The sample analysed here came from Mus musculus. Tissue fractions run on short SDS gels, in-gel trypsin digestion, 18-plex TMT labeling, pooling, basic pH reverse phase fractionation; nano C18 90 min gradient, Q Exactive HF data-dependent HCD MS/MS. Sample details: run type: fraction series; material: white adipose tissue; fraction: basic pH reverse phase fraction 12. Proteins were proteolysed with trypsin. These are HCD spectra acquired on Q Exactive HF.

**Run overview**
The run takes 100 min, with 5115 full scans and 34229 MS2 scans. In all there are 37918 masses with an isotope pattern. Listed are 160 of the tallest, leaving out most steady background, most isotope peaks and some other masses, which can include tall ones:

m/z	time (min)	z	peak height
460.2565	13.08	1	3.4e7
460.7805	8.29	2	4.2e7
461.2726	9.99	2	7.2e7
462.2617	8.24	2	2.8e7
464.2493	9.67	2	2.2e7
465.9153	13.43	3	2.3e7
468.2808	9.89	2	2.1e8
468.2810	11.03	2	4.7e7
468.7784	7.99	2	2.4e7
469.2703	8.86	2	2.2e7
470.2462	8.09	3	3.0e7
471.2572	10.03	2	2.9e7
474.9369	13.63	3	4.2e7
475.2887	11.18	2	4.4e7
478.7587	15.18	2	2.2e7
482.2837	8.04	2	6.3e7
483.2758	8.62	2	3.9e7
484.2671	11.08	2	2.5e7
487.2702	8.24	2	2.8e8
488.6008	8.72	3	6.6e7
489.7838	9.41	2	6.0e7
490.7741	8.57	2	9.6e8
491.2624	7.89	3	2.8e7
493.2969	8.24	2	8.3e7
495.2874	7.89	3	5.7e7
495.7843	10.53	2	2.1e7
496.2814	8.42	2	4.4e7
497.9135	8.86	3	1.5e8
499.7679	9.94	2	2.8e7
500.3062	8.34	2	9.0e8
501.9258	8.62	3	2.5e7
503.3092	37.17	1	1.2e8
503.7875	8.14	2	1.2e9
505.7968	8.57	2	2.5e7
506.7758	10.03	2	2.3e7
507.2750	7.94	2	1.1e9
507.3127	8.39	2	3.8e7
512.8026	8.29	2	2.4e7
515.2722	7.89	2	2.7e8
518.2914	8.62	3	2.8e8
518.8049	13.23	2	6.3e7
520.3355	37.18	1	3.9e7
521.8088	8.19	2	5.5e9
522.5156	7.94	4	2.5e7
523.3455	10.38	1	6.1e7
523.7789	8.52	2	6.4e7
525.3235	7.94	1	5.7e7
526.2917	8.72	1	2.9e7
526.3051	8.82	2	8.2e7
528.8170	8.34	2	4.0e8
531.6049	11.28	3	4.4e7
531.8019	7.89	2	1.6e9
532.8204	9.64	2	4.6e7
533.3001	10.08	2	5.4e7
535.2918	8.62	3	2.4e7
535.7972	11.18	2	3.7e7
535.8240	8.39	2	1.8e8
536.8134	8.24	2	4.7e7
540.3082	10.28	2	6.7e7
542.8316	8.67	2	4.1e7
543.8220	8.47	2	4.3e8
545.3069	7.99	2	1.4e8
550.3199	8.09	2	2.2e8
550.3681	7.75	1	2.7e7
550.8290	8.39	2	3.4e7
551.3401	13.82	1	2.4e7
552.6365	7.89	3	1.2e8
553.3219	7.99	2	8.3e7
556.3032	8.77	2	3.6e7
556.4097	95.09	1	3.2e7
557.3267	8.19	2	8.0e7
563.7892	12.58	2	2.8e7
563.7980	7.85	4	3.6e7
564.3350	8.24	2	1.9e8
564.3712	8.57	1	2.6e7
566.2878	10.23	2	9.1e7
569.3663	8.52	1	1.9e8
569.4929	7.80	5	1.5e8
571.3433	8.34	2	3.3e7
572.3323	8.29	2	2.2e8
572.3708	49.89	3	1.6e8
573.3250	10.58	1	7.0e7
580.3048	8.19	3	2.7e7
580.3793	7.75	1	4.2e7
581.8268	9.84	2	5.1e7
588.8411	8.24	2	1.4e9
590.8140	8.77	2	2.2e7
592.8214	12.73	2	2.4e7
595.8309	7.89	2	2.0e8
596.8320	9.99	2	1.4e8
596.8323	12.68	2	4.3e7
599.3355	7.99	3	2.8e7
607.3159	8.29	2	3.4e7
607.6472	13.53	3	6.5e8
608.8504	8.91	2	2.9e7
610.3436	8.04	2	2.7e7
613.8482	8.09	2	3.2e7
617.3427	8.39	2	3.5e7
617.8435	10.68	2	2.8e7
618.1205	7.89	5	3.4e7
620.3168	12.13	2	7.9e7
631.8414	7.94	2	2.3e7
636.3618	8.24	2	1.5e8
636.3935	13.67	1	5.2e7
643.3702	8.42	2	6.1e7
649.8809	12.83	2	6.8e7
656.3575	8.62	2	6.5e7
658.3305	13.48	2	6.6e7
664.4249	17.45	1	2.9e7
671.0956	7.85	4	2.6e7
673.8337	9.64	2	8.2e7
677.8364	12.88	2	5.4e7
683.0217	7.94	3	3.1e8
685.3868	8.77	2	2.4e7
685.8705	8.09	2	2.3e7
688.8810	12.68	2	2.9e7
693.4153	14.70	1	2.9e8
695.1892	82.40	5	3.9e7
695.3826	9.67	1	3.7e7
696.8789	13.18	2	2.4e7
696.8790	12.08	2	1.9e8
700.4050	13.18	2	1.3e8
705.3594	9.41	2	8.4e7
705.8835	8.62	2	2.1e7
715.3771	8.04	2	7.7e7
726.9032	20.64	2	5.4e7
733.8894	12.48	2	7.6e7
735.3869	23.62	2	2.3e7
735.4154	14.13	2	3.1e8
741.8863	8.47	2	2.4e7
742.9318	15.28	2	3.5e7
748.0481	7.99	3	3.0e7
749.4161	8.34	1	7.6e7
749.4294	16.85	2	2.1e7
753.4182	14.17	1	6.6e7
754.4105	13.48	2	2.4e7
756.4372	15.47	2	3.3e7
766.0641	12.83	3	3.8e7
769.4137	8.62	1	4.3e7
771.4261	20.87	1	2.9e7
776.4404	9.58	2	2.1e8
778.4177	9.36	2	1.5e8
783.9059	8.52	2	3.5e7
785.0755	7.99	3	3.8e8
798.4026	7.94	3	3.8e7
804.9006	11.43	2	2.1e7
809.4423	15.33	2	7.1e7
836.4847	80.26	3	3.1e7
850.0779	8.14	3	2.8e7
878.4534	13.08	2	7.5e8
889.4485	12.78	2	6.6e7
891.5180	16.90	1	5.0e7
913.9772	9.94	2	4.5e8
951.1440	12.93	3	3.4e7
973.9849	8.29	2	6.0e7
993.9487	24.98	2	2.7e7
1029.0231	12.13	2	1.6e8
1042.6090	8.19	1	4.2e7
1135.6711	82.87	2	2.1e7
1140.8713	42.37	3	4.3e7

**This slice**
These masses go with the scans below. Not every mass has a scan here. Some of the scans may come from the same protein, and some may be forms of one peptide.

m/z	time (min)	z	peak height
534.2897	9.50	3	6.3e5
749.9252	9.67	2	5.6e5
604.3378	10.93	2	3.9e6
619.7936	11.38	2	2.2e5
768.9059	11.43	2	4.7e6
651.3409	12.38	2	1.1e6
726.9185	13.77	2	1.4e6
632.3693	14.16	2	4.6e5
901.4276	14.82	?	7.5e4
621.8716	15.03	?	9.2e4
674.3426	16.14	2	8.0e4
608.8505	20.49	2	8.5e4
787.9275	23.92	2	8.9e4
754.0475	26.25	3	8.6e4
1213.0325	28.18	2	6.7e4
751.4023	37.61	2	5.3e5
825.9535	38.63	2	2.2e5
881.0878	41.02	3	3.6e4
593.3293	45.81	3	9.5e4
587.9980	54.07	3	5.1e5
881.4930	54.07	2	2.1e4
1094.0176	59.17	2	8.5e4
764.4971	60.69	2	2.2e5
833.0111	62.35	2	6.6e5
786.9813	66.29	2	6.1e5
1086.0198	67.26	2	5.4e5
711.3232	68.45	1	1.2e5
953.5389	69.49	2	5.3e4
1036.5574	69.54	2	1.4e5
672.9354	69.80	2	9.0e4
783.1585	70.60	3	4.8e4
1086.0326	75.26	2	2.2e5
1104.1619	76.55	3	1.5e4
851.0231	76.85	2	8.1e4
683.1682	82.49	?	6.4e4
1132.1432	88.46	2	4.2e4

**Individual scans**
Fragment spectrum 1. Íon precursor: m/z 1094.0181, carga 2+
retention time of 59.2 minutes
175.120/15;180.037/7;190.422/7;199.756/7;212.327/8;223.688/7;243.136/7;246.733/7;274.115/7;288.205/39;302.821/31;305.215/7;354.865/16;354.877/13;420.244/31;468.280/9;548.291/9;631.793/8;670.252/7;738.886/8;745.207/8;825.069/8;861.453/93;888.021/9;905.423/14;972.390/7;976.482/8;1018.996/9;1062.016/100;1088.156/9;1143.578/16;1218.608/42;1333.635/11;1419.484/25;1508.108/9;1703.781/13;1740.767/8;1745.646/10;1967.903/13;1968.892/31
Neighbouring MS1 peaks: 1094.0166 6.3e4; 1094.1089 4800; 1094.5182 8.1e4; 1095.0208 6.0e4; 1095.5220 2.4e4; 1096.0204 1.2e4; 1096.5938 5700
Fragment annotation:
* 175.12 = y1 +R
* 288.21 = y2 +L
* 548.29 = y4 +ME
* 861.45 = y7 +LAE
* 976.48 = y8 +D
* 1218.61 = y10 +EI
* 1333.64 = y11 +D
* 420.24 = b1 +(tmtpro)-D
* 1703.78 = y15-64
* 905.42 = b6-64
* 1062.02 = precursor-64^2
* 305.22 = cleaved tag
Interpretation: (tmtpro)-DTEGM(ox)DEIDLAEMELR
Probability correct: 99%
Source protein: Plasma membrane calcium-transporting ATPase 4 (Atp2b4, Q6Q477)

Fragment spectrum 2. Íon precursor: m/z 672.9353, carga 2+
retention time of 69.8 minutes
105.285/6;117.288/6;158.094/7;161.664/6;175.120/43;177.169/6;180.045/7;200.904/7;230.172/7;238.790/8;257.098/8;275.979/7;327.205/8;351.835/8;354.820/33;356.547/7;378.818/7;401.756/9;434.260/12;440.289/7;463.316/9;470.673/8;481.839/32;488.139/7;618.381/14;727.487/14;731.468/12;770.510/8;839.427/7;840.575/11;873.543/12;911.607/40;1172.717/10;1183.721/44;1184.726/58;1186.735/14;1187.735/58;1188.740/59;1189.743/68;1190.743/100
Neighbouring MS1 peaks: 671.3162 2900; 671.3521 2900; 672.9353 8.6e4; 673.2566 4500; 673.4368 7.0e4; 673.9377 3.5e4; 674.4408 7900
Fragment annotation:
* 175.12 = y1 +R
* 727.49 = y7
* 840.58 = y8 +L
* 911.61 = y9 +A
* 434.26 = b1 +(tmtpro)-E
* 618.38 = b3 +AL
* 731.47 = b4 +L
* 873.54 = b6 +AA
* 158.09 = y1-17
* 327.21 = int. AALA
Interpretation: (tmtpro)-EALLAALALR
Probability correct: 99%
Source protein: Rho guanine nucleotide exchange factor 40 (Arhgef40, Q3UPH7)

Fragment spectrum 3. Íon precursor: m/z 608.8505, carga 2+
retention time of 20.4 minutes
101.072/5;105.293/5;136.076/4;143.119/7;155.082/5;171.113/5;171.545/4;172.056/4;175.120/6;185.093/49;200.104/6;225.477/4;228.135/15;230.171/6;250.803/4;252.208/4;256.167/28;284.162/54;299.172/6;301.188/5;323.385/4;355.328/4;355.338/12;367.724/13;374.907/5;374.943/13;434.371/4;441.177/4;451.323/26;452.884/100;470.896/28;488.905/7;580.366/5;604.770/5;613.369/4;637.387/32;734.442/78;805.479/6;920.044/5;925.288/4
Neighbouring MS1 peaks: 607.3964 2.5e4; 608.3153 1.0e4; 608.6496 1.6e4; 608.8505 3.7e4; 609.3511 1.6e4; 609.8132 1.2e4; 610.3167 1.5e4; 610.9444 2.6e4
Fragment annotation:
* 451.32 = y1 +K(tmtpro)
* 580.37 = y2 +E
* 637.39 = y3 +G
* 734.44 = y4 +P
* 367.72 = y4^2
* 805.48 = y5 +A
* 185.09 = b2 +(ac)-AA
* 284.16 = b3 +V
* 256.17 = a3
* 143.12 = int. AV-28
* 155.08 = int. PG
* 171.11 = int. AV
* 200.10 = int. QA
* 228.14 = int. VQ
* 299.17 = int. AVQ
* 101.07 = imm. Q
Interpretation: (ac)-AAVQAPGEK(tmtpro)
Probability correct: 99%
Source protein: UbiA prenyltransferase domain-containing protein 1 (Ubiad1, Q9DC60)

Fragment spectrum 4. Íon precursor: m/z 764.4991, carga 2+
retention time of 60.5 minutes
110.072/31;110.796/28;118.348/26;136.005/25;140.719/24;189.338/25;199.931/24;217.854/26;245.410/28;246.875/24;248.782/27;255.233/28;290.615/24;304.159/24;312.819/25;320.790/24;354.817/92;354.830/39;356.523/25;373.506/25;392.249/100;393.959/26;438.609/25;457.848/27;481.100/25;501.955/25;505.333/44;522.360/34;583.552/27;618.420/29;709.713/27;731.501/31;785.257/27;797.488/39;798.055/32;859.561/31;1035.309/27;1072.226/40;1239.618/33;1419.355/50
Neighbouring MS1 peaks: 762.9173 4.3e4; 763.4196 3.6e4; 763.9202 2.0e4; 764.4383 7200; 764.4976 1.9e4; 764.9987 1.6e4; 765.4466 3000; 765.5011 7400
Fragment annotation:
* 522.36 = y2 +AK(tmtpro)
* 797.49 = y4 +QF
* 392.25 = b1 +(tmtpro)-S
* 505.33 = b2 +L
* 618.42 = b3 +I
* 731.50 = b4 +L
* 859.56 = b5 +Q
Interpretation: (tmtpro)-SLILQFAK(tmtpro)
Probability correct: 99%
Source protein: 6-phosphofructo-2-kinase/fructose-2,6-bisphosphatase 1 (Pfkfb1, P70266)

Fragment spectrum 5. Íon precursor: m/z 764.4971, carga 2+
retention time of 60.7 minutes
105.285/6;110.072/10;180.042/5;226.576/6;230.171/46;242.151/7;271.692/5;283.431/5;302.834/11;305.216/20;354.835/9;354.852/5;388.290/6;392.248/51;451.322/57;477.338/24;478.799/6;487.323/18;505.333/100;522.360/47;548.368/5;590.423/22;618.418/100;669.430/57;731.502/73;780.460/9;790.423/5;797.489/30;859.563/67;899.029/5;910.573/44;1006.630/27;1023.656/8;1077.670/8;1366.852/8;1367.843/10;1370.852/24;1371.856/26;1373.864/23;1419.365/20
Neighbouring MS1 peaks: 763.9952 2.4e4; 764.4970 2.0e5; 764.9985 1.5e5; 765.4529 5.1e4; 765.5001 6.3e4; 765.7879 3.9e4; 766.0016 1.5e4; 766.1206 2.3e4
Same precursor as scan 4 and at about the same time. Recurring here: scan 4's b1, b2, b3, b4, b5, y2 and y4.
Fragment annotation:
* 451.32 = y1 +K(tmtpro)
* 522.36 = y2 +A
* 669.43 = y3 +F
* 797.49 = y4 +Q
* 910.57 = y5 +L
* 1023.66 = y6 +I
* 392.25 = b1 +(tmtpro)-S
* 505.33 = b2 +L
* 618.42 = b3 +I
* 731.50 = b4 +L
* 859.56 = b5 +Q
* 1006.63 = b6 +F
* 1077.67 = b7 +A
* 780.46 = y4-17
* 487.32 = b2-18
* 477.34 = a2
* 590.42 = a3
* 242.15 = int. LQ
* 305.22 = cleaved tag
Interpretation: (tmtpro)-SLILQFAK(tmtpro)
Probability correct: 99%
Source protein: 6-phosphofructo-2-kinase/fructose-2,6-bisphosphatase 1 (Pfkfb1, P70266)

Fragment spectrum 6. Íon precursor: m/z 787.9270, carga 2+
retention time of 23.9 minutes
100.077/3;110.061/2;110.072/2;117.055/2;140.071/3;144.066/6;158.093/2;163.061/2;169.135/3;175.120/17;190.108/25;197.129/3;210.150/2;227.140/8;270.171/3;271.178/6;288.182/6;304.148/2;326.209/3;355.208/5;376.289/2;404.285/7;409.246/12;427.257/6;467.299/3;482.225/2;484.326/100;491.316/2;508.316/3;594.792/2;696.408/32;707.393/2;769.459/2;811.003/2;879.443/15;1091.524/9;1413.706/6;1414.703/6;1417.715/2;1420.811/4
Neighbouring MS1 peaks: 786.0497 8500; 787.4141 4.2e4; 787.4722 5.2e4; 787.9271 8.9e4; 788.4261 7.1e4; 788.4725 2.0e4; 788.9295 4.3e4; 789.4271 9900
Fragment annotation:
* 175.12 = y1 +R
* 484.33 = y4 +PVL
* 696.41 = y6 +PD
* 404.29 = b1 +(tmtpro)-V
* 491.32 = b2 +S
* 707.39 = b4 +SE
* 879.44 = b6 +GD
* 1091.52 = b8 +PD
* 158.09 = y1-17
* 271.18 = y2-17
* 467.30 = y4-17
* 376.29 = a1
* 169.14 = int. PV-28
* 197.13 = int. PV
Interpretation: (tmtpro)-VSSEGDPDPVLR
Probability correct: 99%
Source protein: Probable ATP-dependent RNA helicase DHX35 (Dhx35, A2ACQ1)

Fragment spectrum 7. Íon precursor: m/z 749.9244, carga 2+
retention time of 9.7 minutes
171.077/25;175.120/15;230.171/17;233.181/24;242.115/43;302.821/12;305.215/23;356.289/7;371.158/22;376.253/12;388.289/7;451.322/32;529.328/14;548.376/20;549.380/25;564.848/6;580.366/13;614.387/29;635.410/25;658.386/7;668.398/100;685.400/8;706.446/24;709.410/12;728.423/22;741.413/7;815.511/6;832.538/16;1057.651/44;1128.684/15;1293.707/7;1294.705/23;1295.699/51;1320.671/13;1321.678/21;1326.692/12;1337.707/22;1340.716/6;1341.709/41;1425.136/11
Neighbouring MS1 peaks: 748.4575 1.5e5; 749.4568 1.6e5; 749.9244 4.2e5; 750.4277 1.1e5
Fragment annotation:
* 175.12 = y1 +R
* 832.54 = y4 +PQK(tmtpro)
* 1057.65 = y6 +PQ
* 529.33 = y6^2
* 1128.68 = y7 +A
* 564.85 = y7^2
* 171.08 = b2 +(ac)-AG
* 242.12 = b3 +A
* 371.16 = b4 +E
* 815.51 = y4-17
* 741.41 = precursor-17^2
* 305.22 = cleaved tag
Interpretation: (ac)-AGAEAPQPQK(tmtpro)R
Probability correct: 99%
Source protein: tRNA (guanine-N(7)-)-methyltransferase (Mettl1, Q9Z120)

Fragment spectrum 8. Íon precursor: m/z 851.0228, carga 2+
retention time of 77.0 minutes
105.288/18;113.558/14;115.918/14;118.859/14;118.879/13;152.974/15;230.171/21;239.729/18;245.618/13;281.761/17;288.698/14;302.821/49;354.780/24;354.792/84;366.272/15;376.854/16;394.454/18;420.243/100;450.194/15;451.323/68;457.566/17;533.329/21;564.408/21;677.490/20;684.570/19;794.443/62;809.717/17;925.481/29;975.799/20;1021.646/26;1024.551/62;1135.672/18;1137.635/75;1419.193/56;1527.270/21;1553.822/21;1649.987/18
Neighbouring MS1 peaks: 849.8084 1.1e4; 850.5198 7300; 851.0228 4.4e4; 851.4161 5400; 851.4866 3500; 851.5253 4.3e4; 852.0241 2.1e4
Fragment annotation:
* 451.32 = y1 +K(tmtpro)
* 564.41 = y2 +L
* 677.49 = y3 +L
* 1021.65 = y7
* 420.24 = b1 +(tmtpro)-D
* 533.33 = b2 +I
* 794.44 = b5 +FGG
* 925.48 = b6 +M
* 1024.55 = b7 +V
* 1137.64 = b8 +L
Interpretation: (tmtpro)-DIFGGMVLLK(tmtpro)
Probability correct: 99%
Source protein: Long-chain fatty acid transport protein 4 (Slc27a4, Q91VE0)

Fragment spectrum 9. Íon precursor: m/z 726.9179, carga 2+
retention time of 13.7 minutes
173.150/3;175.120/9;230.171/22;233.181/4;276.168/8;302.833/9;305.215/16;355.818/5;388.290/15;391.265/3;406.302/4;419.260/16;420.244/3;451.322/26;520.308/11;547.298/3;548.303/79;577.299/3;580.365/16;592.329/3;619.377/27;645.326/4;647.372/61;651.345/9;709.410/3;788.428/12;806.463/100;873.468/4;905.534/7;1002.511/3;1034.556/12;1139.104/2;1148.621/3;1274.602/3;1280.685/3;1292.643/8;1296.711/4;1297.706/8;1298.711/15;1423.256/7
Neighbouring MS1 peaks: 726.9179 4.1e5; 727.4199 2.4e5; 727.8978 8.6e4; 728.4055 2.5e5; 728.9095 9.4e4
Fragment annotation:
* 451.32 = y1 +K(tmtpro)
* 580.37 = y2 +E
* 709.41 = y3 +E
* 806.46 = y4 +P
* 905.53 = y5 +V
* 419.26 = b1 +(tmtpro)-N
* 548.30 = b2 +E
* 647.37 = b3 +V
* 873.47 = b5 +PE
* 1002.51 = b6 +E
* 391.27 = a1
* 520.31 = a2
* 619.38 = a3
* 305.22 = cleaved tag
Interpretation: (tmtpro)-NEVPEEK(tmtpro)
Probability correct: 99%
Source protein: Plasma membrane calcium-transporting ATPase 4 (Atp2b4, Q6Q477)

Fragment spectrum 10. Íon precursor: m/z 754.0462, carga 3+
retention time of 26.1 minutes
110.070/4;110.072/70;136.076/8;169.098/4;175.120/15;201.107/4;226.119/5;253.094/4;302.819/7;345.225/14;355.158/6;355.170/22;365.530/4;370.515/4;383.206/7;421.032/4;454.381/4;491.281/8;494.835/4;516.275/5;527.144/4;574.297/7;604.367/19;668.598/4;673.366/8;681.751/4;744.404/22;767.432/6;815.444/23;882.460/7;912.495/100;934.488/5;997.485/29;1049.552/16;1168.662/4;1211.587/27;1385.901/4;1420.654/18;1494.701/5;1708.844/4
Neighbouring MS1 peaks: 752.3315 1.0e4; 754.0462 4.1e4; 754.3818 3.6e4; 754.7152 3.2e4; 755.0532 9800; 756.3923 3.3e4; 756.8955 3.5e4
Fragment annotation:
* 175.12 = y1 +R
* 574.30 = y5
* 673.37 = y6 +V
* 744.40 = y7 +A
* 815.44 = y8 +A
* 912.50 = y9 +P
* 1049.55 = y10 +H
* 491.28 = b2 +(tmtpro)-GE
* 604.37 = b3 +L
* 767.43 = b4 +Y
* 882.46 = b5 +D
* 997.49 = b6 +D
* 1211.59 = b8 +VD
* 383.21 = y3-17
* 516.28 = y10-18^2
* 169.10 = int. PA
* 226.12 = int. PQ
* 253.09 = int. DH
* 110.07 = imm. H
* 136.08 = imm. Y
Interpretation: (tmtpro)-GELYDDVDHPAAVSSPQR
Probability correct: 99%
Source protein: Src kinase-associated phosphoprotein 2 (Skap2, Q3UND0)

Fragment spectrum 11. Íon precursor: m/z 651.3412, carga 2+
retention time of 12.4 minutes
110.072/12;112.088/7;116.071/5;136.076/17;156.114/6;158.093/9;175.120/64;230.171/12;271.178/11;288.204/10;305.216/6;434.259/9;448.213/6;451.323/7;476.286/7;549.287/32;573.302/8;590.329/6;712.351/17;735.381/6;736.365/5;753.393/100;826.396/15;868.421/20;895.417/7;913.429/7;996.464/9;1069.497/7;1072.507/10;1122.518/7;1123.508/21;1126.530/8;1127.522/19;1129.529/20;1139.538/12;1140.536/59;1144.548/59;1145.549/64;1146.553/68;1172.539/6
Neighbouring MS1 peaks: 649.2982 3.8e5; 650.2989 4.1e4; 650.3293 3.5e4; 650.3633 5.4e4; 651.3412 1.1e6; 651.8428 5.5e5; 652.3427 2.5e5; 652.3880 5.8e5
Fragment annotation:
* 175.12 = y1 +R
* 288.20 = y2 +L
* 476.29 = y4 +ST
* 590.33 = y5 +N
* 753.39 = y6 +Y
* 868.42 = y7 +D
* 434.26 = b1 +(tmtpro)-E
* 549.29 = b2 +D
* 712.35 = b3 +Y
* 826.40 = b4 +N
* 913.43 = b5 +S
* 158.09 = y1-17
* 271.18 = y2-17
* 573.30 = y5-17
* 735.38 = y6-18
* 736.37 = y6-17
* 895.42 = b5-18
* 996.46 = b6-18
* 112.09 = imm. R-17
* 136.08 = imm. Y
* 305.22 = cleaved tag
Interpretation: (tmtpro)-EDYNSTLR
Probability correct: 50%
Competing matches: (tmtpro)-EDYNSTIR [50%]
These differ only by I and L, which have the same mass.
Source protein: Ig gamma-2A chain C region secreted form (P01864) (or a close relative)

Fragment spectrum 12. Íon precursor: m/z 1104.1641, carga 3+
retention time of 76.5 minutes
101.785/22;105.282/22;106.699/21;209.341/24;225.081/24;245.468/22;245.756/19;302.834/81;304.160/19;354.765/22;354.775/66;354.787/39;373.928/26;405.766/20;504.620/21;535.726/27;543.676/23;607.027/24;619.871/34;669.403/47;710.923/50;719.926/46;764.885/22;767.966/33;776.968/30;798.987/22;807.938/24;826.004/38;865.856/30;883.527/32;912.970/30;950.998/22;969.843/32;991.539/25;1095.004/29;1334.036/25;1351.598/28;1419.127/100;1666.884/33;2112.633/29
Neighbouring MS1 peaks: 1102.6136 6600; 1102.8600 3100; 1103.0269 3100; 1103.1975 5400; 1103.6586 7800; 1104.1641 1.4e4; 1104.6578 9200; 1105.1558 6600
Fragment annotation:
* 535.73 = y10^2
* 1419.13 = b25^2
Interpretation: (tmtpro)-RTSPSEGAM(ox)ANDESAEVMGDGESAHDSPR
Probability correct: 35%
Competing matches: (tmtpro)-RTSPSEGAMANDESAEVM(ox)GDGESAHDSPR [25%]
Localization is not certain.
Source protein: GTPase-activating protein and VPS9 domain-containing protein 1 (Gapvd1, Q6PAR5), if the peptide is right

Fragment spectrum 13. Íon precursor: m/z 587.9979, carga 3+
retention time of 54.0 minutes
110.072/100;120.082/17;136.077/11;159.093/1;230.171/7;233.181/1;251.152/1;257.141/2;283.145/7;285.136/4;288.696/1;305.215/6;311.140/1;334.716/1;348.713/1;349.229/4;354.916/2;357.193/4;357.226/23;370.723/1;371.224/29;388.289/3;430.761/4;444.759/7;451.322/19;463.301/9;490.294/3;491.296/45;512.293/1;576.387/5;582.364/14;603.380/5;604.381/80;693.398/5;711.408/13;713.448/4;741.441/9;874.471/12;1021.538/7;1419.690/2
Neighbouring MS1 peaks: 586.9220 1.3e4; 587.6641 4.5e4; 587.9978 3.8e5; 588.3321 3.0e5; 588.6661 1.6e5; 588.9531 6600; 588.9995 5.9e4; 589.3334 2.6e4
Fragment annotation:
* 451.32 = y1 +K(tmtpro)
* 582.36 = y2 +M
* 711.41 = y3 +E
* 874.47 = y4 +Y
* 1021.54 = y5 +F
* 491.30 = b1 +(tmtpro)-W
* 604.38 = b2 +L
* 741.44 = b3 +H
* 371.22 = b3^2
* 444.76 = b4^2 +F
* 693.40 = y3-18
* 463.30 = a1
* 576.39 = a2
* 713.45 = a3
* 251.15 = int. LH
* 257.14 = int. HF-28
* 283.15 = int. FY-28
* 285.14 = int. HF
* 311.14 = int. FY
* 110.07 = imm. H
* 120.08 = imm. F
* 136.08 = imm. Y
* 159.09 = imm. W
* 305.22 = cleaved tag
Interpretation: (tmtpro)-WLHFYEMK(tmtpro)
Probability correct: 99%
Source protein: Ester hydrolase C11orf54 homolog (Q91V76)

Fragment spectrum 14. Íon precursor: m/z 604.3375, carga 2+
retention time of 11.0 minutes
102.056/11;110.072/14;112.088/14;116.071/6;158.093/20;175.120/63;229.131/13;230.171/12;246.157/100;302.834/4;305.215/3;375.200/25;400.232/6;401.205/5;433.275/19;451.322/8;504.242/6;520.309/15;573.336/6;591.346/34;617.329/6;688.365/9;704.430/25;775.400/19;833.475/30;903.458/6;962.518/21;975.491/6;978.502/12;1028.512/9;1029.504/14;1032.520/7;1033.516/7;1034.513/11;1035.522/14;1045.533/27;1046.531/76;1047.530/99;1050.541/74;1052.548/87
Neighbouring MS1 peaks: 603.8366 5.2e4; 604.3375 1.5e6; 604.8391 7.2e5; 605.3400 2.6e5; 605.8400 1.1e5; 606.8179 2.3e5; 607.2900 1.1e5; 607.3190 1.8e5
Fragment annotation:
* 175.12 = y1 +R
* 246.16 = y2 +A
* 375.20 = y3 +E
* 504.24 = y4 +E
* 617.33 = y5 +L
* 688.37 = y6 +A
* 775.40 = y7 +S
* 433.28 = b1 +(tmtpro)-Q
* 520.31 = b2 +S
* 591.35 = b3 +A
* 704.43 = b4 +L
* 833.48 = b5 +E
* 962.52 = b6 +E
* 158.09 = y1-17
* 229.13 = y2-17
* 573.34 = b3-18
* 401.21 = int. SALE
* 102.06 = imm. E
* 112.09 = imm. R-17
* 305.22 = cleaved tag
Interpretation: (tmtpro)-QSALEEAR
Probability correct: 99%
Source protein: SPARC-related modular calcium-binding protein 1 (Smoc1, Q8BLY1)

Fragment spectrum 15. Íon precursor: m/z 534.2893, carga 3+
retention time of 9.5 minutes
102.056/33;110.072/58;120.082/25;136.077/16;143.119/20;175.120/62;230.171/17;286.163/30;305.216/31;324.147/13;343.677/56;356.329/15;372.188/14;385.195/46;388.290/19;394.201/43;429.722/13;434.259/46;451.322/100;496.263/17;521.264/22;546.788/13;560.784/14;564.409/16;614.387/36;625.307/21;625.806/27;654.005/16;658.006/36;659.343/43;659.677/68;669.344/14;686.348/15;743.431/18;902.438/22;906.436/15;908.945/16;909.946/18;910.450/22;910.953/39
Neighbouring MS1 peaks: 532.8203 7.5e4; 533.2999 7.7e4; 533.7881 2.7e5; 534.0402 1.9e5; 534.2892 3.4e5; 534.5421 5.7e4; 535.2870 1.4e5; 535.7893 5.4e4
Fragment annotation:
* 451.32 = y1 +K(tmtpro)
* 614.39 = y2 +Y
* 743.43 = y3 +E
* 434.26 = b1 +(tmtpro)-E
* 286.16 = b2^2 +H
* 686.35 = b3 +D
* 343.68 = b3^2
* 394.20 = b4^2 +T
* 429.72 = b5^2 +A
* 385.20 = b4-18^2
* 102.06 = imm. E
* 110.07 = imm. H
* 136.08 = imm. Y
* 305.22 = cleaved tag
Interpretation: (tmtpro)-EHDTAEYK(tmtpro)
Probability correct: 99%
Source protein: Tyrosine-protein phosphatase non-receptor type 6 (Ptpn6, P29351)

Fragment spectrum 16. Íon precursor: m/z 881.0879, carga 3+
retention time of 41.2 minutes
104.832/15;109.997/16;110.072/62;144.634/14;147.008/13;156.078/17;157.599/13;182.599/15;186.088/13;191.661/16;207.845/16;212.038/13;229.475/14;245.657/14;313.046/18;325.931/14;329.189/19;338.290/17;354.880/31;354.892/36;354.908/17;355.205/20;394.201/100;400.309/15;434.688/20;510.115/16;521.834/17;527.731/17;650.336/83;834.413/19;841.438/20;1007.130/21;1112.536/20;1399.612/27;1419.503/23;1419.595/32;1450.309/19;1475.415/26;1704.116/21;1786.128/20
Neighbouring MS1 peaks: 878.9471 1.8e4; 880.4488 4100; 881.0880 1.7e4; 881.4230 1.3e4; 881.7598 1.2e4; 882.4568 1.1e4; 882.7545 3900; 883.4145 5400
Fragment annotation:
* 1112.54 = y9
* 1399.61 = y12 +GDD
* 650.34 = b3 +(tmtpro)-TDE
* 394.20 = b4^2 +H
* 110.07 = imm. H
Interpretation: (tmtpro)-TDEHVIDQGDDGDNFYVIER
Probability correct: 60%
Source protein: cAMP-dependent protein kinase type II-alpha regulatory subunit (Prkar2a, P12367), if the peptide is right

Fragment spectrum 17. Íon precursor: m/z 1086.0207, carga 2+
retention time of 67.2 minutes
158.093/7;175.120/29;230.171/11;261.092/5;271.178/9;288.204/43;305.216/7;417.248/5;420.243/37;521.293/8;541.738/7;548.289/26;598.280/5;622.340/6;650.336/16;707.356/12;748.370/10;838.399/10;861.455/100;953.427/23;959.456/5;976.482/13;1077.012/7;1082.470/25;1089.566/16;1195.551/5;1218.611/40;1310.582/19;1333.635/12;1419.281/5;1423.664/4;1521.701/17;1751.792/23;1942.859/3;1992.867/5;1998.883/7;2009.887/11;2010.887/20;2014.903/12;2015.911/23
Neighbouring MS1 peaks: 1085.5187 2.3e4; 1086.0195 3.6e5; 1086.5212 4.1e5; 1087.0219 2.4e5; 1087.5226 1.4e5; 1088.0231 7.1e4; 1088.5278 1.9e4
Compared with scan 1, this peptide measures about 15.99 Da lighter. The peaks in common include scan 1's b1, y1, y2, y4, y7, y8, y10 and y11.
Fragment annotation:
* 175.12 = y1 +R
* 288.20 = y2 +L
* 417.25 = y3 +E
* 548.29 = y4 +M
* 748.37 = y6 +AE
* 861.46 = y7 +L
* 976.48 = y8 +D
* 1089.57 = y9 +I
* 1218.61 = y10 +E
* 1333.64 = y11 +D
* 1521.70 = y13 +GM
* 1751.79 = y15 +TE
* 420.24 = b1 +(tmtpro)-D
* 521.29 = b2 +T
* 650.34 = b3 +E
* 707.36 = b4 +G
* 838.40 = b5 +M
* 953.43 = b6 +D
* 1082.47 = b7 +E
* 1195.55 = b8 +I
* 1310.58 = b9 +D
* 1423.66 = b10 +L
* 158.09 = y1-17
* 271.18 = y2-17
* 959.46 = y8-17
* 622.34 = a3
* 1077.01 = precursor-18^2
* 261.09 = int. EM
* 305.22 = cleaved tag
Interpretation: (tmtpro)-DTEGMDEIDLAEMELR
Probability correct: 99%
Source protein: Plasma membrane calcium-transporting ATPase 4 (Atp2b4, Q6Q477)

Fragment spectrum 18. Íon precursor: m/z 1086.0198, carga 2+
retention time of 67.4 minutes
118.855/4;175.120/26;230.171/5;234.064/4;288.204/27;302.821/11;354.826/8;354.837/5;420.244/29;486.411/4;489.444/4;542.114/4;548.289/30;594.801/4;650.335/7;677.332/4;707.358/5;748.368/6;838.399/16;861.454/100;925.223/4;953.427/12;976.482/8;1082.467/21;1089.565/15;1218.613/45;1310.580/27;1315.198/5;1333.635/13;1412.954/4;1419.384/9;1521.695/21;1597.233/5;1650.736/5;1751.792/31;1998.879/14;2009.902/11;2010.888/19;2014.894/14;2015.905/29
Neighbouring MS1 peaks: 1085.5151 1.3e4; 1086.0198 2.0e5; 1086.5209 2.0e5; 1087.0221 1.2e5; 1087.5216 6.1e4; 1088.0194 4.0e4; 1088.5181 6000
Same precursor as scan 17 and at about the same time. Recurring here: scan 17's y6, y7, y8, y9, y10, y11, y13 and y15.
Fragment annotation:
* 175.12 = y1 +R
* 288.20 = y2 +L
* 548.29 = y4 +ME
* 677.33 = y5 +E
* 748.37 = y6 +A
* 861.45 = y7 +L
* 976.48 = y8 +D
* 1089.57 = y9 +I
* 1218.61 = y10 +E
* 1333.64 = y11 +D
* 1521.70 = y13 +GM
* 1650.74 = y14 +E
* 1751.79 = y15 +T
* 420.24 = b1 +(tmtpro)-D
* 650.34 = b3 +TE
* 707.36 = b4 +G
* 838.40 = b5 +M
* 953.43 = b6 +D
* 1082.47 = b7 +E
* 1310.58 = b9 +ID
Interpretation: (tmtpro)-DTEGMDEIDLAEMELR
Probability correct: 99%
Source protein: Plasma membrane calcium-transporting ATPase 4 (Atp2b4, Q6Q477)

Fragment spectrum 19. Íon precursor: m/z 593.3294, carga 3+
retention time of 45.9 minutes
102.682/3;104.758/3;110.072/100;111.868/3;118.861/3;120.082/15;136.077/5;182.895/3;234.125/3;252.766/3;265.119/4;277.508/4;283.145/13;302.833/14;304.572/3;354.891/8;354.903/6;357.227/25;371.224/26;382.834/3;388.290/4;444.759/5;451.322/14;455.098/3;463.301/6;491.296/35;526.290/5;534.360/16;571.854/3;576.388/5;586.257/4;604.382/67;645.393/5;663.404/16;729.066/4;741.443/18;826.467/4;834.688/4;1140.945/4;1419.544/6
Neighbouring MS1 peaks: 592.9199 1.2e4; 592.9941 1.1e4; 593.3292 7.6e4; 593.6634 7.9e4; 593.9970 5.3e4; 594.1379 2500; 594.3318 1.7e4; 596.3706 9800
Compared with scan 13, this peptide measures about 15.99 Da heavier. The peaks in common include scan 13's b1, b2, b3, b3^2, b4^2 and y1.
Fragment annotation:
* 451.32 = y1 +K(tmtpro)
* 491.30 = b1 +(tmtpro)-W
* 604.38 = b2 +L
* 741.44 = b3 +H
* 371.22 = b3^2
* 444.76 = b4^2 +F
* 526.29 = b5^2 +Y
* 534.36 = y2-64
* 663.40 = y3-64
* 826.47 = y4-64
* 463.30 = a1
* 576.39 = a2
* 110.07 = imm. H
* 120.08 = imm. F
* 136.08 = imm. Y
Interpretation: (tmtpro)-WLHFYEM(ox)K(tmtpro)
Probability correct: 99%
Source protein: Ester hydrolase C11orf54 homolog (Q91V76)

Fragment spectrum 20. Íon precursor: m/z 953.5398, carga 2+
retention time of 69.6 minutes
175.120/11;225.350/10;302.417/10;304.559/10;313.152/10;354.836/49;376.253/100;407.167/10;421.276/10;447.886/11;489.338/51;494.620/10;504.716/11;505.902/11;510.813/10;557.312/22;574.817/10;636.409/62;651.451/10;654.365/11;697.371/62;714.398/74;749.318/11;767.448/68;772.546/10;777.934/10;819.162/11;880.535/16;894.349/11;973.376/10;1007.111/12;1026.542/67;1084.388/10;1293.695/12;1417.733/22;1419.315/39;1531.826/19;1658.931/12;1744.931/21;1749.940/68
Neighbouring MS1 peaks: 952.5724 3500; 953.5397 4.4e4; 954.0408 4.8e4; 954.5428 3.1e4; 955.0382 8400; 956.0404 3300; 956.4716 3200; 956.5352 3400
Fragment annotation:
* 175.12 = y1 +R
* 714.40 = y6
* 1026.54 = y9 +PTN
* 1417.73 = y12 +FMI
* 376.25 = b1 +(tmtpro)-A
* 489.34 = b2 +I
* 636.41 = b3 +F
* 767.45 = b4 +M
* 880.54 = b5 +I
* 697.37 = y6-17
* 313.15 = int. PTN
Interpretation: (tmtpro)-AIFMIPTNPPPTFR
Probability correct: 99%
Source protein: Serine/threonine-protein kinase 3 (Stk3, Q9JI10) (or a close relative)

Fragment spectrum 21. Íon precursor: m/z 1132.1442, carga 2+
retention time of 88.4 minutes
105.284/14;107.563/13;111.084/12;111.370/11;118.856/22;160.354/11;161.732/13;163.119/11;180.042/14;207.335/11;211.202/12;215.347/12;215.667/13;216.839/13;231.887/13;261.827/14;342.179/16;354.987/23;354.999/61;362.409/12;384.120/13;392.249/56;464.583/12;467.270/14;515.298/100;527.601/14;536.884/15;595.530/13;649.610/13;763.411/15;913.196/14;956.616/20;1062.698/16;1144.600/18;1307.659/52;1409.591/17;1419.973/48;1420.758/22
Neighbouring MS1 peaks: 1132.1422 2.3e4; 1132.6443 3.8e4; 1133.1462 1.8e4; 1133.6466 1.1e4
Fragment annotation:
* 515.30 = y5
* 1144.60 = y12
* 1307.66 = y13 +Y
* 1420.76 = y14 +I
* 392.25 = b1 +(tmtpro)-S
* 956.62 = b6
* 342.18 = y3-17
Interpretation: (tmtpro)-SPQLLIYAATSLADGVPSR
Probability correct: 90%
Source protein: Immunoglobulin kappa variable 12-98 (Igkv12-98, A0A0G2JGF9)

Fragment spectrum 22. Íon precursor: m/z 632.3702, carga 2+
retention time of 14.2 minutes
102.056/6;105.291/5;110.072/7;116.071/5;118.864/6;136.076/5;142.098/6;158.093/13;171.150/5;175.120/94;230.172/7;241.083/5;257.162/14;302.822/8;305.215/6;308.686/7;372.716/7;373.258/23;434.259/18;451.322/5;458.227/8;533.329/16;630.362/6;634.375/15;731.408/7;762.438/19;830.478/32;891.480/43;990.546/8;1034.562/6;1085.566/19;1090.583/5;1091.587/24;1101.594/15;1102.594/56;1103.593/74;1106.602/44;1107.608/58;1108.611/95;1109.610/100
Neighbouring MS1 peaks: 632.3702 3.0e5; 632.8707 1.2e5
Fragment annotation:
* 175.12 = y1 +R
* 373.26 = y3 +VV
* 630.36 = y5 +QE
* 731.41 = y6 +T
* 830.48 = y7 +V
* 434.26 = b1 +(tmtpro)-E
* 533.33 = b2 +V
* 634.38 = b3 +T
* 762.44 = b4 +Q
* 891.48 = b5 +E
* 990.55 = b6 +V
* 158.09 = y1-17
* 257.16 = y2-17
* 458.23 = int. VTQE
* 102.06 = imm. E
* 305.22 = cleaved tag
Interpretation: (tmtpro)-EVTQEVVR
Probability correct: 99%
Source protein: Envoplakin (Evpl, Q9D952)

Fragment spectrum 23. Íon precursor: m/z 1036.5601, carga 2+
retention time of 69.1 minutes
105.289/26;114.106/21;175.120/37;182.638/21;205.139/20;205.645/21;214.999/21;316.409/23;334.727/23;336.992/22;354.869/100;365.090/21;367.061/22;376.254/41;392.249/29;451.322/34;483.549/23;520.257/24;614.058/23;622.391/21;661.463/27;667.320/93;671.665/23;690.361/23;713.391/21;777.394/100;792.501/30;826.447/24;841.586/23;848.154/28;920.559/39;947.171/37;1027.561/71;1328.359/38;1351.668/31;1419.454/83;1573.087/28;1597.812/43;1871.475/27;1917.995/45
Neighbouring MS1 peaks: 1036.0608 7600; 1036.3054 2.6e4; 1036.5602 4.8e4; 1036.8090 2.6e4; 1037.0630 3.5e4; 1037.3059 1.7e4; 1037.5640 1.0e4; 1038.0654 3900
Fragment annotation:
* 175.12 = y1 +R
* 667.32 = y6
* 1351.67 = y13
* 1597.81 = y15 +FV
* 376.25 = b1 +(tmtpro)-A
* 622.39 = b3 +VF
* 792.50 = b5 +VA
* 920.56 = b6 +Q
* 1027.56 = precursor-18^2
Interpretation: (tmtpro)-AVFVAQVLTGDYGQGSR
Probability correct: 90%
Source protein: Protein mono-ADP-ribosyltransferase PARP10 (Parp10, Q8CIE4)

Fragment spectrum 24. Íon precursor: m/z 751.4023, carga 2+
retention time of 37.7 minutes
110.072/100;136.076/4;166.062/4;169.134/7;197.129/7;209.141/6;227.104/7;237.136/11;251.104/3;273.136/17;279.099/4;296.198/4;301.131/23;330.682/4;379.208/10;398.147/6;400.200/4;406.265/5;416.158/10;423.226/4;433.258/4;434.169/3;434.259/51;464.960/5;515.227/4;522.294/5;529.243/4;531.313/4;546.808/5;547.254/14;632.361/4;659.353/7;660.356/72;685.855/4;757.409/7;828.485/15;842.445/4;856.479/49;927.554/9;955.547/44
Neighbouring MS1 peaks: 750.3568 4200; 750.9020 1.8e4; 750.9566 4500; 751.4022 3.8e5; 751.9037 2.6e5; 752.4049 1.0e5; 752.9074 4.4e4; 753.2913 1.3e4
Fragment annotation:
* 547.25 = y4
* 842.45 = y7 +PVV
* 434.26 = b1 +(tmtpro)-E
* 531.31 = b2 +P
* 660.36 = b3 +E
* 757.41 = b4 +P
* 856.48 = b5 +V
* 955.55 = b6 +V
* 546.81 = b7^2 +H
* 685.86 = b9^2 +YD
* 529.24 = y4-18
* 406.27 = a1
* 632.36 = a3
* 828.49 = a5
* 927.55 = a6
* 169.13 = int. PV-28
* 197.13 = int. PV
* 209.14 = int. VH-28
* 227.10 = int. PE
* 237.14 = int. VH
* 251.10 = int. YD-28
* 273.14 = int. HY-28
* 279.10 = int. YD
* 296.20 = int. PVV
* 301.13 = int. HY
* 400.20 = int. VHY
* 416.16 = int. HYD
* 423.23 = int. PEPV
* 433.26 = int. PVVH
* 515.23 = int. VHYD
* 522.29 = int. PEPVV
* 659.35 = int. PEPVVH
* 110.07 = imm. H
* 136.08 = imm. Y
Interpretation: (tmtpro)-EPEPVVHYDI
Probability correct: 99%
Source protein: NADH dehydrogenase [ubiquinone] 1 beta subcomplex subunit 8, mitochondrial (Ndufb8, Q9D6J5)

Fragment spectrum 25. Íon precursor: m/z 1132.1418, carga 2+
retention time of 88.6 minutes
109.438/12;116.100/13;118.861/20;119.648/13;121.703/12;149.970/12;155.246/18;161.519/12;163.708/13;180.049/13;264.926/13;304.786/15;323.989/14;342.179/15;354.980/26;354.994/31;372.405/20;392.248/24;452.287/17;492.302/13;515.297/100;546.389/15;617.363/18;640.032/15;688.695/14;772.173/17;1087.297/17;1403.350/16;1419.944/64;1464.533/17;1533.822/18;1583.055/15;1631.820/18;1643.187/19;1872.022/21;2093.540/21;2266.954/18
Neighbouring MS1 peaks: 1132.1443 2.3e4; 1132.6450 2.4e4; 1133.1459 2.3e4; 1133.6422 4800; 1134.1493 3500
Fragment annotation:
* 515.30 = y5
* 1533.82 = y15
* 1872.02 = y18 +PQL
* 392.25 = b1 +(tmtpro)-S
* 617.36 = b3 +PQ
* 342.18 = y3-17
* 452.29 = int. PQLL
Interpretation: (tmtpro)-SPQLLIYAATSLADGVPSR
Probability correct: 60%
Source protein: Immunoglobulin kappa variable 12-98 (Igkv12-98, A0A0G2JGF9), if the peptide is right

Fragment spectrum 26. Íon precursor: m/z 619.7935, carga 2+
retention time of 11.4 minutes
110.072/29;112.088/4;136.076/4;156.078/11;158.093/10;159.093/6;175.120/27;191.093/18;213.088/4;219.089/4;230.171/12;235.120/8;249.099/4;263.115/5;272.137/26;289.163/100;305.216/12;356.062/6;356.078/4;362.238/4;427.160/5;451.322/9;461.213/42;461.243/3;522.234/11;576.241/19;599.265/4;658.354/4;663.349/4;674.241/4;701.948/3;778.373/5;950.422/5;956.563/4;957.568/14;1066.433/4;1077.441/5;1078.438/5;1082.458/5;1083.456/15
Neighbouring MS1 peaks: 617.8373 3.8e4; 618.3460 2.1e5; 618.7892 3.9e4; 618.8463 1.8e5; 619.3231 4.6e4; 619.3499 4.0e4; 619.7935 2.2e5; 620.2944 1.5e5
Fragment annotation:
* 175.12 = y1 +R
* 289.16 = y2 +N
* 461.21 = y4 +GD
* 576.24 = y5 +D
* 362.24 = b1 +(tmtpro)-G
* 663.35 = b3 +WD
* 778.37 = b4 +D
* 950.42 = b6 +GD
* 158.09 = y1-17
* 272.14 = y2-17
* 674.24 = y6-17
* 112.09 = imm. R-17
* 159.09 = imm. W
* 305.22 = cleaved tag
Interpretation: (tmtpro)-GWDDGDNR
Probability correct: 98%
Source protein: Testis-expressed protein 264 homolog (Tex264, E9Q137)

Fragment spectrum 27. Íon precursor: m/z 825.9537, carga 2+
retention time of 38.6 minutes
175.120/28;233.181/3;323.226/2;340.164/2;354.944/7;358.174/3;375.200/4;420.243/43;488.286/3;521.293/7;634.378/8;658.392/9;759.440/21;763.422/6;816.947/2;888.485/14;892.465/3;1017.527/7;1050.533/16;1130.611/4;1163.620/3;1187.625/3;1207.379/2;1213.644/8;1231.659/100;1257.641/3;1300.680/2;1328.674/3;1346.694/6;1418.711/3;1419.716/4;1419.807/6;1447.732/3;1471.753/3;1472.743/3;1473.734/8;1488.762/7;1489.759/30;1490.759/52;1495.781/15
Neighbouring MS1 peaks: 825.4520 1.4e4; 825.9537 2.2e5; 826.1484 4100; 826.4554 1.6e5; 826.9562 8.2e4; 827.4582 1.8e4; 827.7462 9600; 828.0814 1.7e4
Fragment annotation:
* 175.12 = y1 +R
* 1017.53 = y8
* 1130.61 = y9 +L
* 1231.66 = y10 +T
* 420.24 = b1 +(tmtpro)-D
* 521.29 = b2 +T
* 634.38 = b3 +L
* 1213.64 = y10-18
* 816.95 = precursor-18^2
Interpretation: (tmtpro)-DTLQTELEELR
Probability correct: 90%
Source protein: Coiled-coil domain-containing protein 13 (Ccdc13, D3YV10)

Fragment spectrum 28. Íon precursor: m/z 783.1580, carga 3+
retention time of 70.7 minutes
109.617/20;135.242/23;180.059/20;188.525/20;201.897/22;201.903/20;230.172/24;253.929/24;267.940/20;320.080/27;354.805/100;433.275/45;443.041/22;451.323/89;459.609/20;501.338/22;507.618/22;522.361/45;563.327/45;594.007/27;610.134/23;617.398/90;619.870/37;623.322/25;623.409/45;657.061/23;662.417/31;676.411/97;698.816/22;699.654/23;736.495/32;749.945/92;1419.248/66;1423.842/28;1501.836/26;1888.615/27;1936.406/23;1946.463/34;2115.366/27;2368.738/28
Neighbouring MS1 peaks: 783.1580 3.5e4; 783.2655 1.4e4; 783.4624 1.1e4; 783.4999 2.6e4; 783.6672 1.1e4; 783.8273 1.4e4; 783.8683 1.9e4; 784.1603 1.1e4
Fragment annotation:
* 451.32 = y1 +K(tmtpro)
* 522.36 = y2 +A
* 623.41 = y3 +T
* 736.50 = y4 +L
* 563.33 = b5^2
* 619.87 = b6^2 +L
* 676.41 = b7^2 +L
* 749.95 = b8^2 +F
Interpretation: (tmtpro)-GESK(tmtpro)DLLFILTAK(tmtpro)
Probability correct: 99%
Source protein: DNA damage-binding protein 1 (Ddb1, Q3U1J4)

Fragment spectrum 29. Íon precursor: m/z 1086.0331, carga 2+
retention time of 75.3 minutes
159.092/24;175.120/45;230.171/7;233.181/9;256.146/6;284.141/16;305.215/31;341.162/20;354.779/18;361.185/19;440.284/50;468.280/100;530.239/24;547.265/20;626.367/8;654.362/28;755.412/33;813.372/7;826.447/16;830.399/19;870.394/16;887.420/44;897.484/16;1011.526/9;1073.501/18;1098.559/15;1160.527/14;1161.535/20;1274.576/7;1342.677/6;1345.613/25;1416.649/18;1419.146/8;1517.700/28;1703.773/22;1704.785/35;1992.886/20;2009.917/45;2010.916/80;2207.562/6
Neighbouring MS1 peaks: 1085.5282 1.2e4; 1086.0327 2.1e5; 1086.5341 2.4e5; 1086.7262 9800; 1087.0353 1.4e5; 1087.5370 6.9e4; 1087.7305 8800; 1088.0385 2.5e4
Fragment annotation:
* 175.12 = y1 +R
* 361.19 = y3 +GE
* 547.27 = y4 +W
* 830.40 = y6 +PW
* 887.42 = y7 +G
* 1073.50 = y8 +W
* 1160.53 = y9 +S
* 1274.58 = y10 +N
* 1345.61 = y11 +A
* 1416.65 = y12 +A
* 1517.70 = y13 +T
* 1703.77 = y14 +W
* 468.28 = b1 +(tmtpro)-Y
* 654.36 = b2 +W
* 755.41 = b3 +T
* 826.45 = b4 +A
* 897.48 = b5 +A
* 1011.53 = b6 +N
* 1098.56 = b7 +S
* 530.24 = y4-17
* 813.37 = y6-17
* 870.39 = y7-17
* 440.28 = a1
* 626.37 = a2
* 256.15 = int. PW-28
* 284.14 = int. PW
* 341.16 = int. WGP
* 159.09 = imm. W
* 305.22 = cleaved tag
* 1161.54 = y9 M+1
* 1704.79 = y14 M+1
Interpretation: (tmtpro)-YWTAANSWGPWWGER
Probability correct: 99%
Source protein: Tubulointerstitial nephritis antigen-like (Tinagl1, Q99JR5)

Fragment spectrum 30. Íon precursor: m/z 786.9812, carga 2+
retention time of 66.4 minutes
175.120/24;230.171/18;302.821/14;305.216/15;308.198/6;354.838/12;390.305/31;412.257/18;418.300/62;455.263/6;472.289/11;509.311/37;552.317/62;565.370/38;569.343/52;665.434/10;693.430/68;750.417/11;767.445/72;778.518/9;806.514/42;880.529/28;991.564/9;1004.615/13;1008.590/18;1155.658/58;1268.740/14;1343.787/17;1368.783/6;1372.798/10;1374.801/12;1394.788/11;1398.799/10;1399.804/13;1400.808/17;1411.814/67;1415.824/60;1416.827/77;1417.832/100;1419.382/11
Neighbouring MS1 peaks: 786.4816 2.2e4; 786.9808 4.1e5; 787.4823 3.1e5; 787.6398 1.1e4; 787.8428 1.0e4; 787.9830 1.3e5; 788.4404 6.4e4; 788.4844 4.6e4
Fragment annotation:
* 175.12 = y1 +R
* 472.29 = y4 +PLS
* 569.34 = y5 +P
* 767.45 = y7 +PT
* 880.53 = y8 +L
* 1008.59 = y9 +Q
* 1155.66 = y10 +F
* 418.30 = b1 +(tmtpro)-L
* 565.37 = b2 +F
* 693.43 = b3 +Q
* 806.51 = b4 +L
* 1004.62 = b6 +PT
* 455.26 = y4-17
* 552.32 = y5-17
* 750.42 = y7-17
* 991.56 = y9-17
* 390.31 = a1
* 665.43 = a3
* 778.52 = a4
* 308.20 = int. PPL
* 305.22 = cleaved tag
Interpretation: (tmtpro)-LFQLPTPPLSR
Probability correct: 99%
Source protein: Choline/ethanolaminephosphotransferase 1 (Cept1, Q8BGS7)

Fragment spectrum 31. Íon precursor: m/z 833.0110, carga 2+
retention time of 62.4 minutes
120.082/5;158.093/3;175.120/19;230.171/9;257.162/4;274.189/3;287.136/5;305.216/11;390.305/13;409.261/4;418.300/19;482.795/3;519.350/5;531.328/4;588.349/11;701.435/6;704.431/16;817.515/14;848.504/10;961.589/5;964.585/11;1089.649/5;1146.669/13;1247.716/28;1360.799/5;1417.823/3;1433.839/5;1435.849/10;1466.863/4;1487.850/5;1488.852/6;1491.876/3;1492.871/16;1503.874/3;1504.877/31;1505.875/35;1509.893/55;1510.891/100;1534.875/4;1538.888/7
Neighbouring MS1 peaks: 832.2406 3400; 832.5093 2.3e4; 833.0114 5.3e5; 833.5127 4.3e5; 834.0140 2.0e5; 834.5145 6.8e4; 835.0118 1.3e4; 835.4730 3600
Fragment annotation:
* 175.12 = y1 +R
* 274.19 = y2 +V
* 531.33 = y5 +GSI
* 588.35 = y6 +G
* 701.44 = y7 +L
* 848.50 = y8 +F
* 961.59 = y9 +I
* 1089.65 = y10 +Q
* 1146.67 = y11 +G
* 1247.72 = y12 +T
* 418.30 = b1 +(tmtpro)-L
* 519.35 = b2 +T
* 704.43 = b4 +GQ
* 817.52 = b5 +I
* 964.59 = b6 +F
* 158.09 = y1-17
* 257.16 = y2-17
* 390.31 = a1
* 287.14 = int. TGQ
* 120.08 = imm. F
* 305.22 = cleaved tag
Interpretation: (tmtpro)-LTGQIFLGGSIVR
Probability correct: 99%
Source protein: Selenium-binding protein 2 (Selenbp2, Q63836)

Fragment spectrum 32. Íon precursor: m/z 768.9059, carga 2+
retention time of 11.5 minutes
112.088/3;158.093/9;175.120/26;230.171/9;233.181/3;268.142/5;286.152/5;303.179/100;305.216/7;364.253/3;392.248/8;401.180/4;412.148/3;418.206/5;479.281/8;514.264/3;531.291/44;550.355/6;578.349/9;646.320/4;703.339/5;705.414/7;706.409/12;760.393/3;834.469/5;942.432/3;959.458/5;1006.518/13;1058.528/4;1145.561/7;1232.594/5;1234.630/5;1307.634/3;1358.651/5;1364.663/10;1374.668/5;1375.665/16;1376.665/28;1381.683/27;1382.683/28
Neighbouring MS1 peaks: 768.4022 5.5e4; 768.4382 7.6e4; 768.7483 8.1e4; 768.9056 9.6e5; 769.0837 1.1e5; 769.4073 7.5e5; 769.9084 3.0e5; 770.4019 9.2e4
Fragment annotation:
* 175.12 = y1 +R
* 303.18 = y3 +GA
* 418.21 = y4 +D
* 531.29 = y5 +L
* 646.32 = y6 +D
* 703.34 = y7 +G
* 959.46 = y9 +QQ
* 1058.53 = y10 +V
* 1145.56 = y11 +S
* 392.25 = b1 +(tmtpro)-S
* 479.28 = b2 +S
* 578.35 = b3 +V
* 706.41 = b4 +Q
* 834.47 = b5 +Q
* 1006.52 = b7 +GD
* 1234.63 = b9 +LD
* 158.09 = y1-17
* 286.15 = y3-17
* 401.18 = y4-17
* 514.26 = y5-17
* 942.43 = y9-17
* 364.25 = a1
* 550.36 = a3
* 760.39 = precursor-17^2
* 112.09 = imm. R-17
* 305.22 = cleaved tag
Interpretation: (tmtpro)-SSVQQGDLDGAR
Probability correct: 99%
Source protein: Trafficking regulator of GLUT4 1 (Trarg1, Q8C838)

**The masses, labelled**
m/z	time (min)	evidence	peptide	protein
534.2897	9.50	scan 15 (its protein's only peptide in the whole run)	(tmtpro)-EHDTAEYK(tmtpro)	Ptpn6 (rests on one peptide)
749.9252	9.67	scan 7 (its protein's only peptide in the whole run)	(ac)-AGAEAPQPQK(tmtpro)R	Mettl1 (rests on one peptide)
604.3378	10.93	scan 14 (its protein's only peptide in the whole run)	(tmtpro)-QSALEEAR	Smoc1 (rests on one peptide)
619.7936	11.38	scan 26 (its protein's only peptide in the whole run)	(tmtpro)-GWDDGDNR	Tex264 (rests on one peptide)
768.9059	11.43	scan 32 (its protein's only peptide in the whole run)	(tmtpro)-SSVQQGDLDGAR	Trarg1 (rests on one peptide)
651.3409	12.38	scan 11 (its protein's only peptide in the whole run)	(tmtpro)-EDYNSTLR (I or L uncertain)	Ig gamma-2A chain C region secreted form (P01864) (or a close relative) (rests on one peptide)
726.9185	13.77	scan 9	(tmtpro)-NEVPEEK(tmtpro)	Atp2b4
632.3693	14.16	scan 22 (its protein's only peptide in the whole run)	(tmtpro)-EVTQEVVR	Evpl (rests on one peptide)
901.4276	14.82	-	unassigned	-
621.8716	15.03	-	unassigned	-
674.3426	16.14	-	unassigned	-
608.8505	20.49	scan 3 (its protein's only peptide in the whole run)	(ac)-AAVQAPGEK(tmtpro)	Ubiad1 (rests on one peptide)
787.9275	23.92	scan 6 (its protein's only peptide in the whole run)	(tmtpro)-VSSEGDPDPVLR	Dhx35 (rests on one peptide)
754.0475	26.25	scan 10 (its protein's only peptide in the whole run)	(tmtpro)-GELYDDVDHPAAVSSPQR	Skap2 (rests on one peptide)
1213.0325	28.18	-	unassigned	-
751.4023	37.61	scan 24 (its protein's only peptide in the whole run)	(tmtpro)-EPEPVVHYDI	Ndufb8 (rests on one peptide)
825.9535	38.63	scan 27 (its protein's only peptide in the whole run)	(tmtpro)-DTLQTELEELR	Ccdc13 (rests on one peptide)
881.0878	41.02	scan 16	(tmtpro)-TDEHVIDQGDDGDNFYVIER (uncertain)	Prkar2a, if the peptide is right
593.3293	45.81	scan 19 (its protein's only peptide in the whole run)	(tmtpro)-WLHFYEM(ox)K(tmtpro)	Ester hydrolase C11orf54 homolog (Q91V76) (rests on one peptide)
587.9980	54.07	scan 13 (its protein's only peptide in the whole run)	(tmtpro)-WLHFYEMK(tmtpro)	Ester hydrolase C11orf54 homolog (Q91V76) (rests on one peptide)
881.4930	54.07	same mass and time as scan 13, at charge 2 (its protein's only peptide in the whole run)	(tmtpro)-WLHFYEMK(tmtpro)	Ester hydrolase C11orf54 homolog (Q91V76) (rests on one peptide)
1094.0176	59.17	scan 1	(tmtpro)-DTEGM(ox)DEIDLAEMELR	Atp2b4
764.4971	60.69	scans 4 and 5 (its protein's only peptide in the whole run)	(tmtpro)-SLILQFAK(tmtpro)	Pfkfb1 (rests on one peptide)
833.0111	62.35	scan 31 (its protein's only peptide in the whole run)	(tmtpro)-LTGQIFLGGSIVR	Selenbp2 (rests on one peptide)
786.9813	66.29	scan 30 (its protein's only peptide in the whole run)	(tmtpro)-LFQLPTPPLSR	Cept1 (rests on one peptide)
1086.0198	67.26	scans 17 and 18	(tmtpro)-DTEGMDEIDLAEMELR	Atp2b4
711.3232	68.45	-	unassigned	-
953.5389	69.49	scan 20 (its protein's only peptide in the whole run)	(tmtpro)-AIFMIPTNPPPTFR	Stk3 (or a close relative) (rests on one peptide)
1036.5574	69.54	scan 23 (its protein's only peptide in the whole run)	(tmtpro)-AVFVAQVLTGDYGQGSR	Parp10 (rests on one peptide)
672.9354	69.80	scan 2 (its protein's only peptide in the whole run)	(tmtpro)-EALLAALALR	Arhgef40 (rests on one peptide)
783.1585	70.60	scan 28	(tmtpro)-GESK(tmtpro)DLLFILTAK(tmtpro)	Ddb1
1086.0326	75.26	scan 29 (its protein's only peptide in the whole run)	(tmtpro)-YWTAANSWGPWWGER	Tinagl1 (rests on one peptide)
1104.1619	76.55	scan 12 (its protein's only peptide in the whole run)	(tmtpro)-RTSPSEGAM(ox)ANDESAEVMGDGESAHDSPR (only a guess)	Gapvd1, if the peptide is right (rests on one peptide)
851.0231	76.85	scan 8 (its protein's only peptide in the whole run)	(tmtpro)-DIFGGMVLLK(tmtpro)	Slc27a4 (rests on one peptide)
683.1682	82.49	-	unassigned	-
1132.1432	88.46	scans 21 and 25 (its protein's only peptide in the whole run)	(tmtpro)-SPQLLIYAATSLADGVPSR	Igkv12-98 (rests on one peptide)

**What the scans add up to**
- Scans 1, 9, 17 and 18: 2 peptides of Plasma membrane calcium-transporting ATPase 4 (Atp2b4, Q6Q477). These scans cover residues 556-562 and 1073-1088 of its 1205 residues.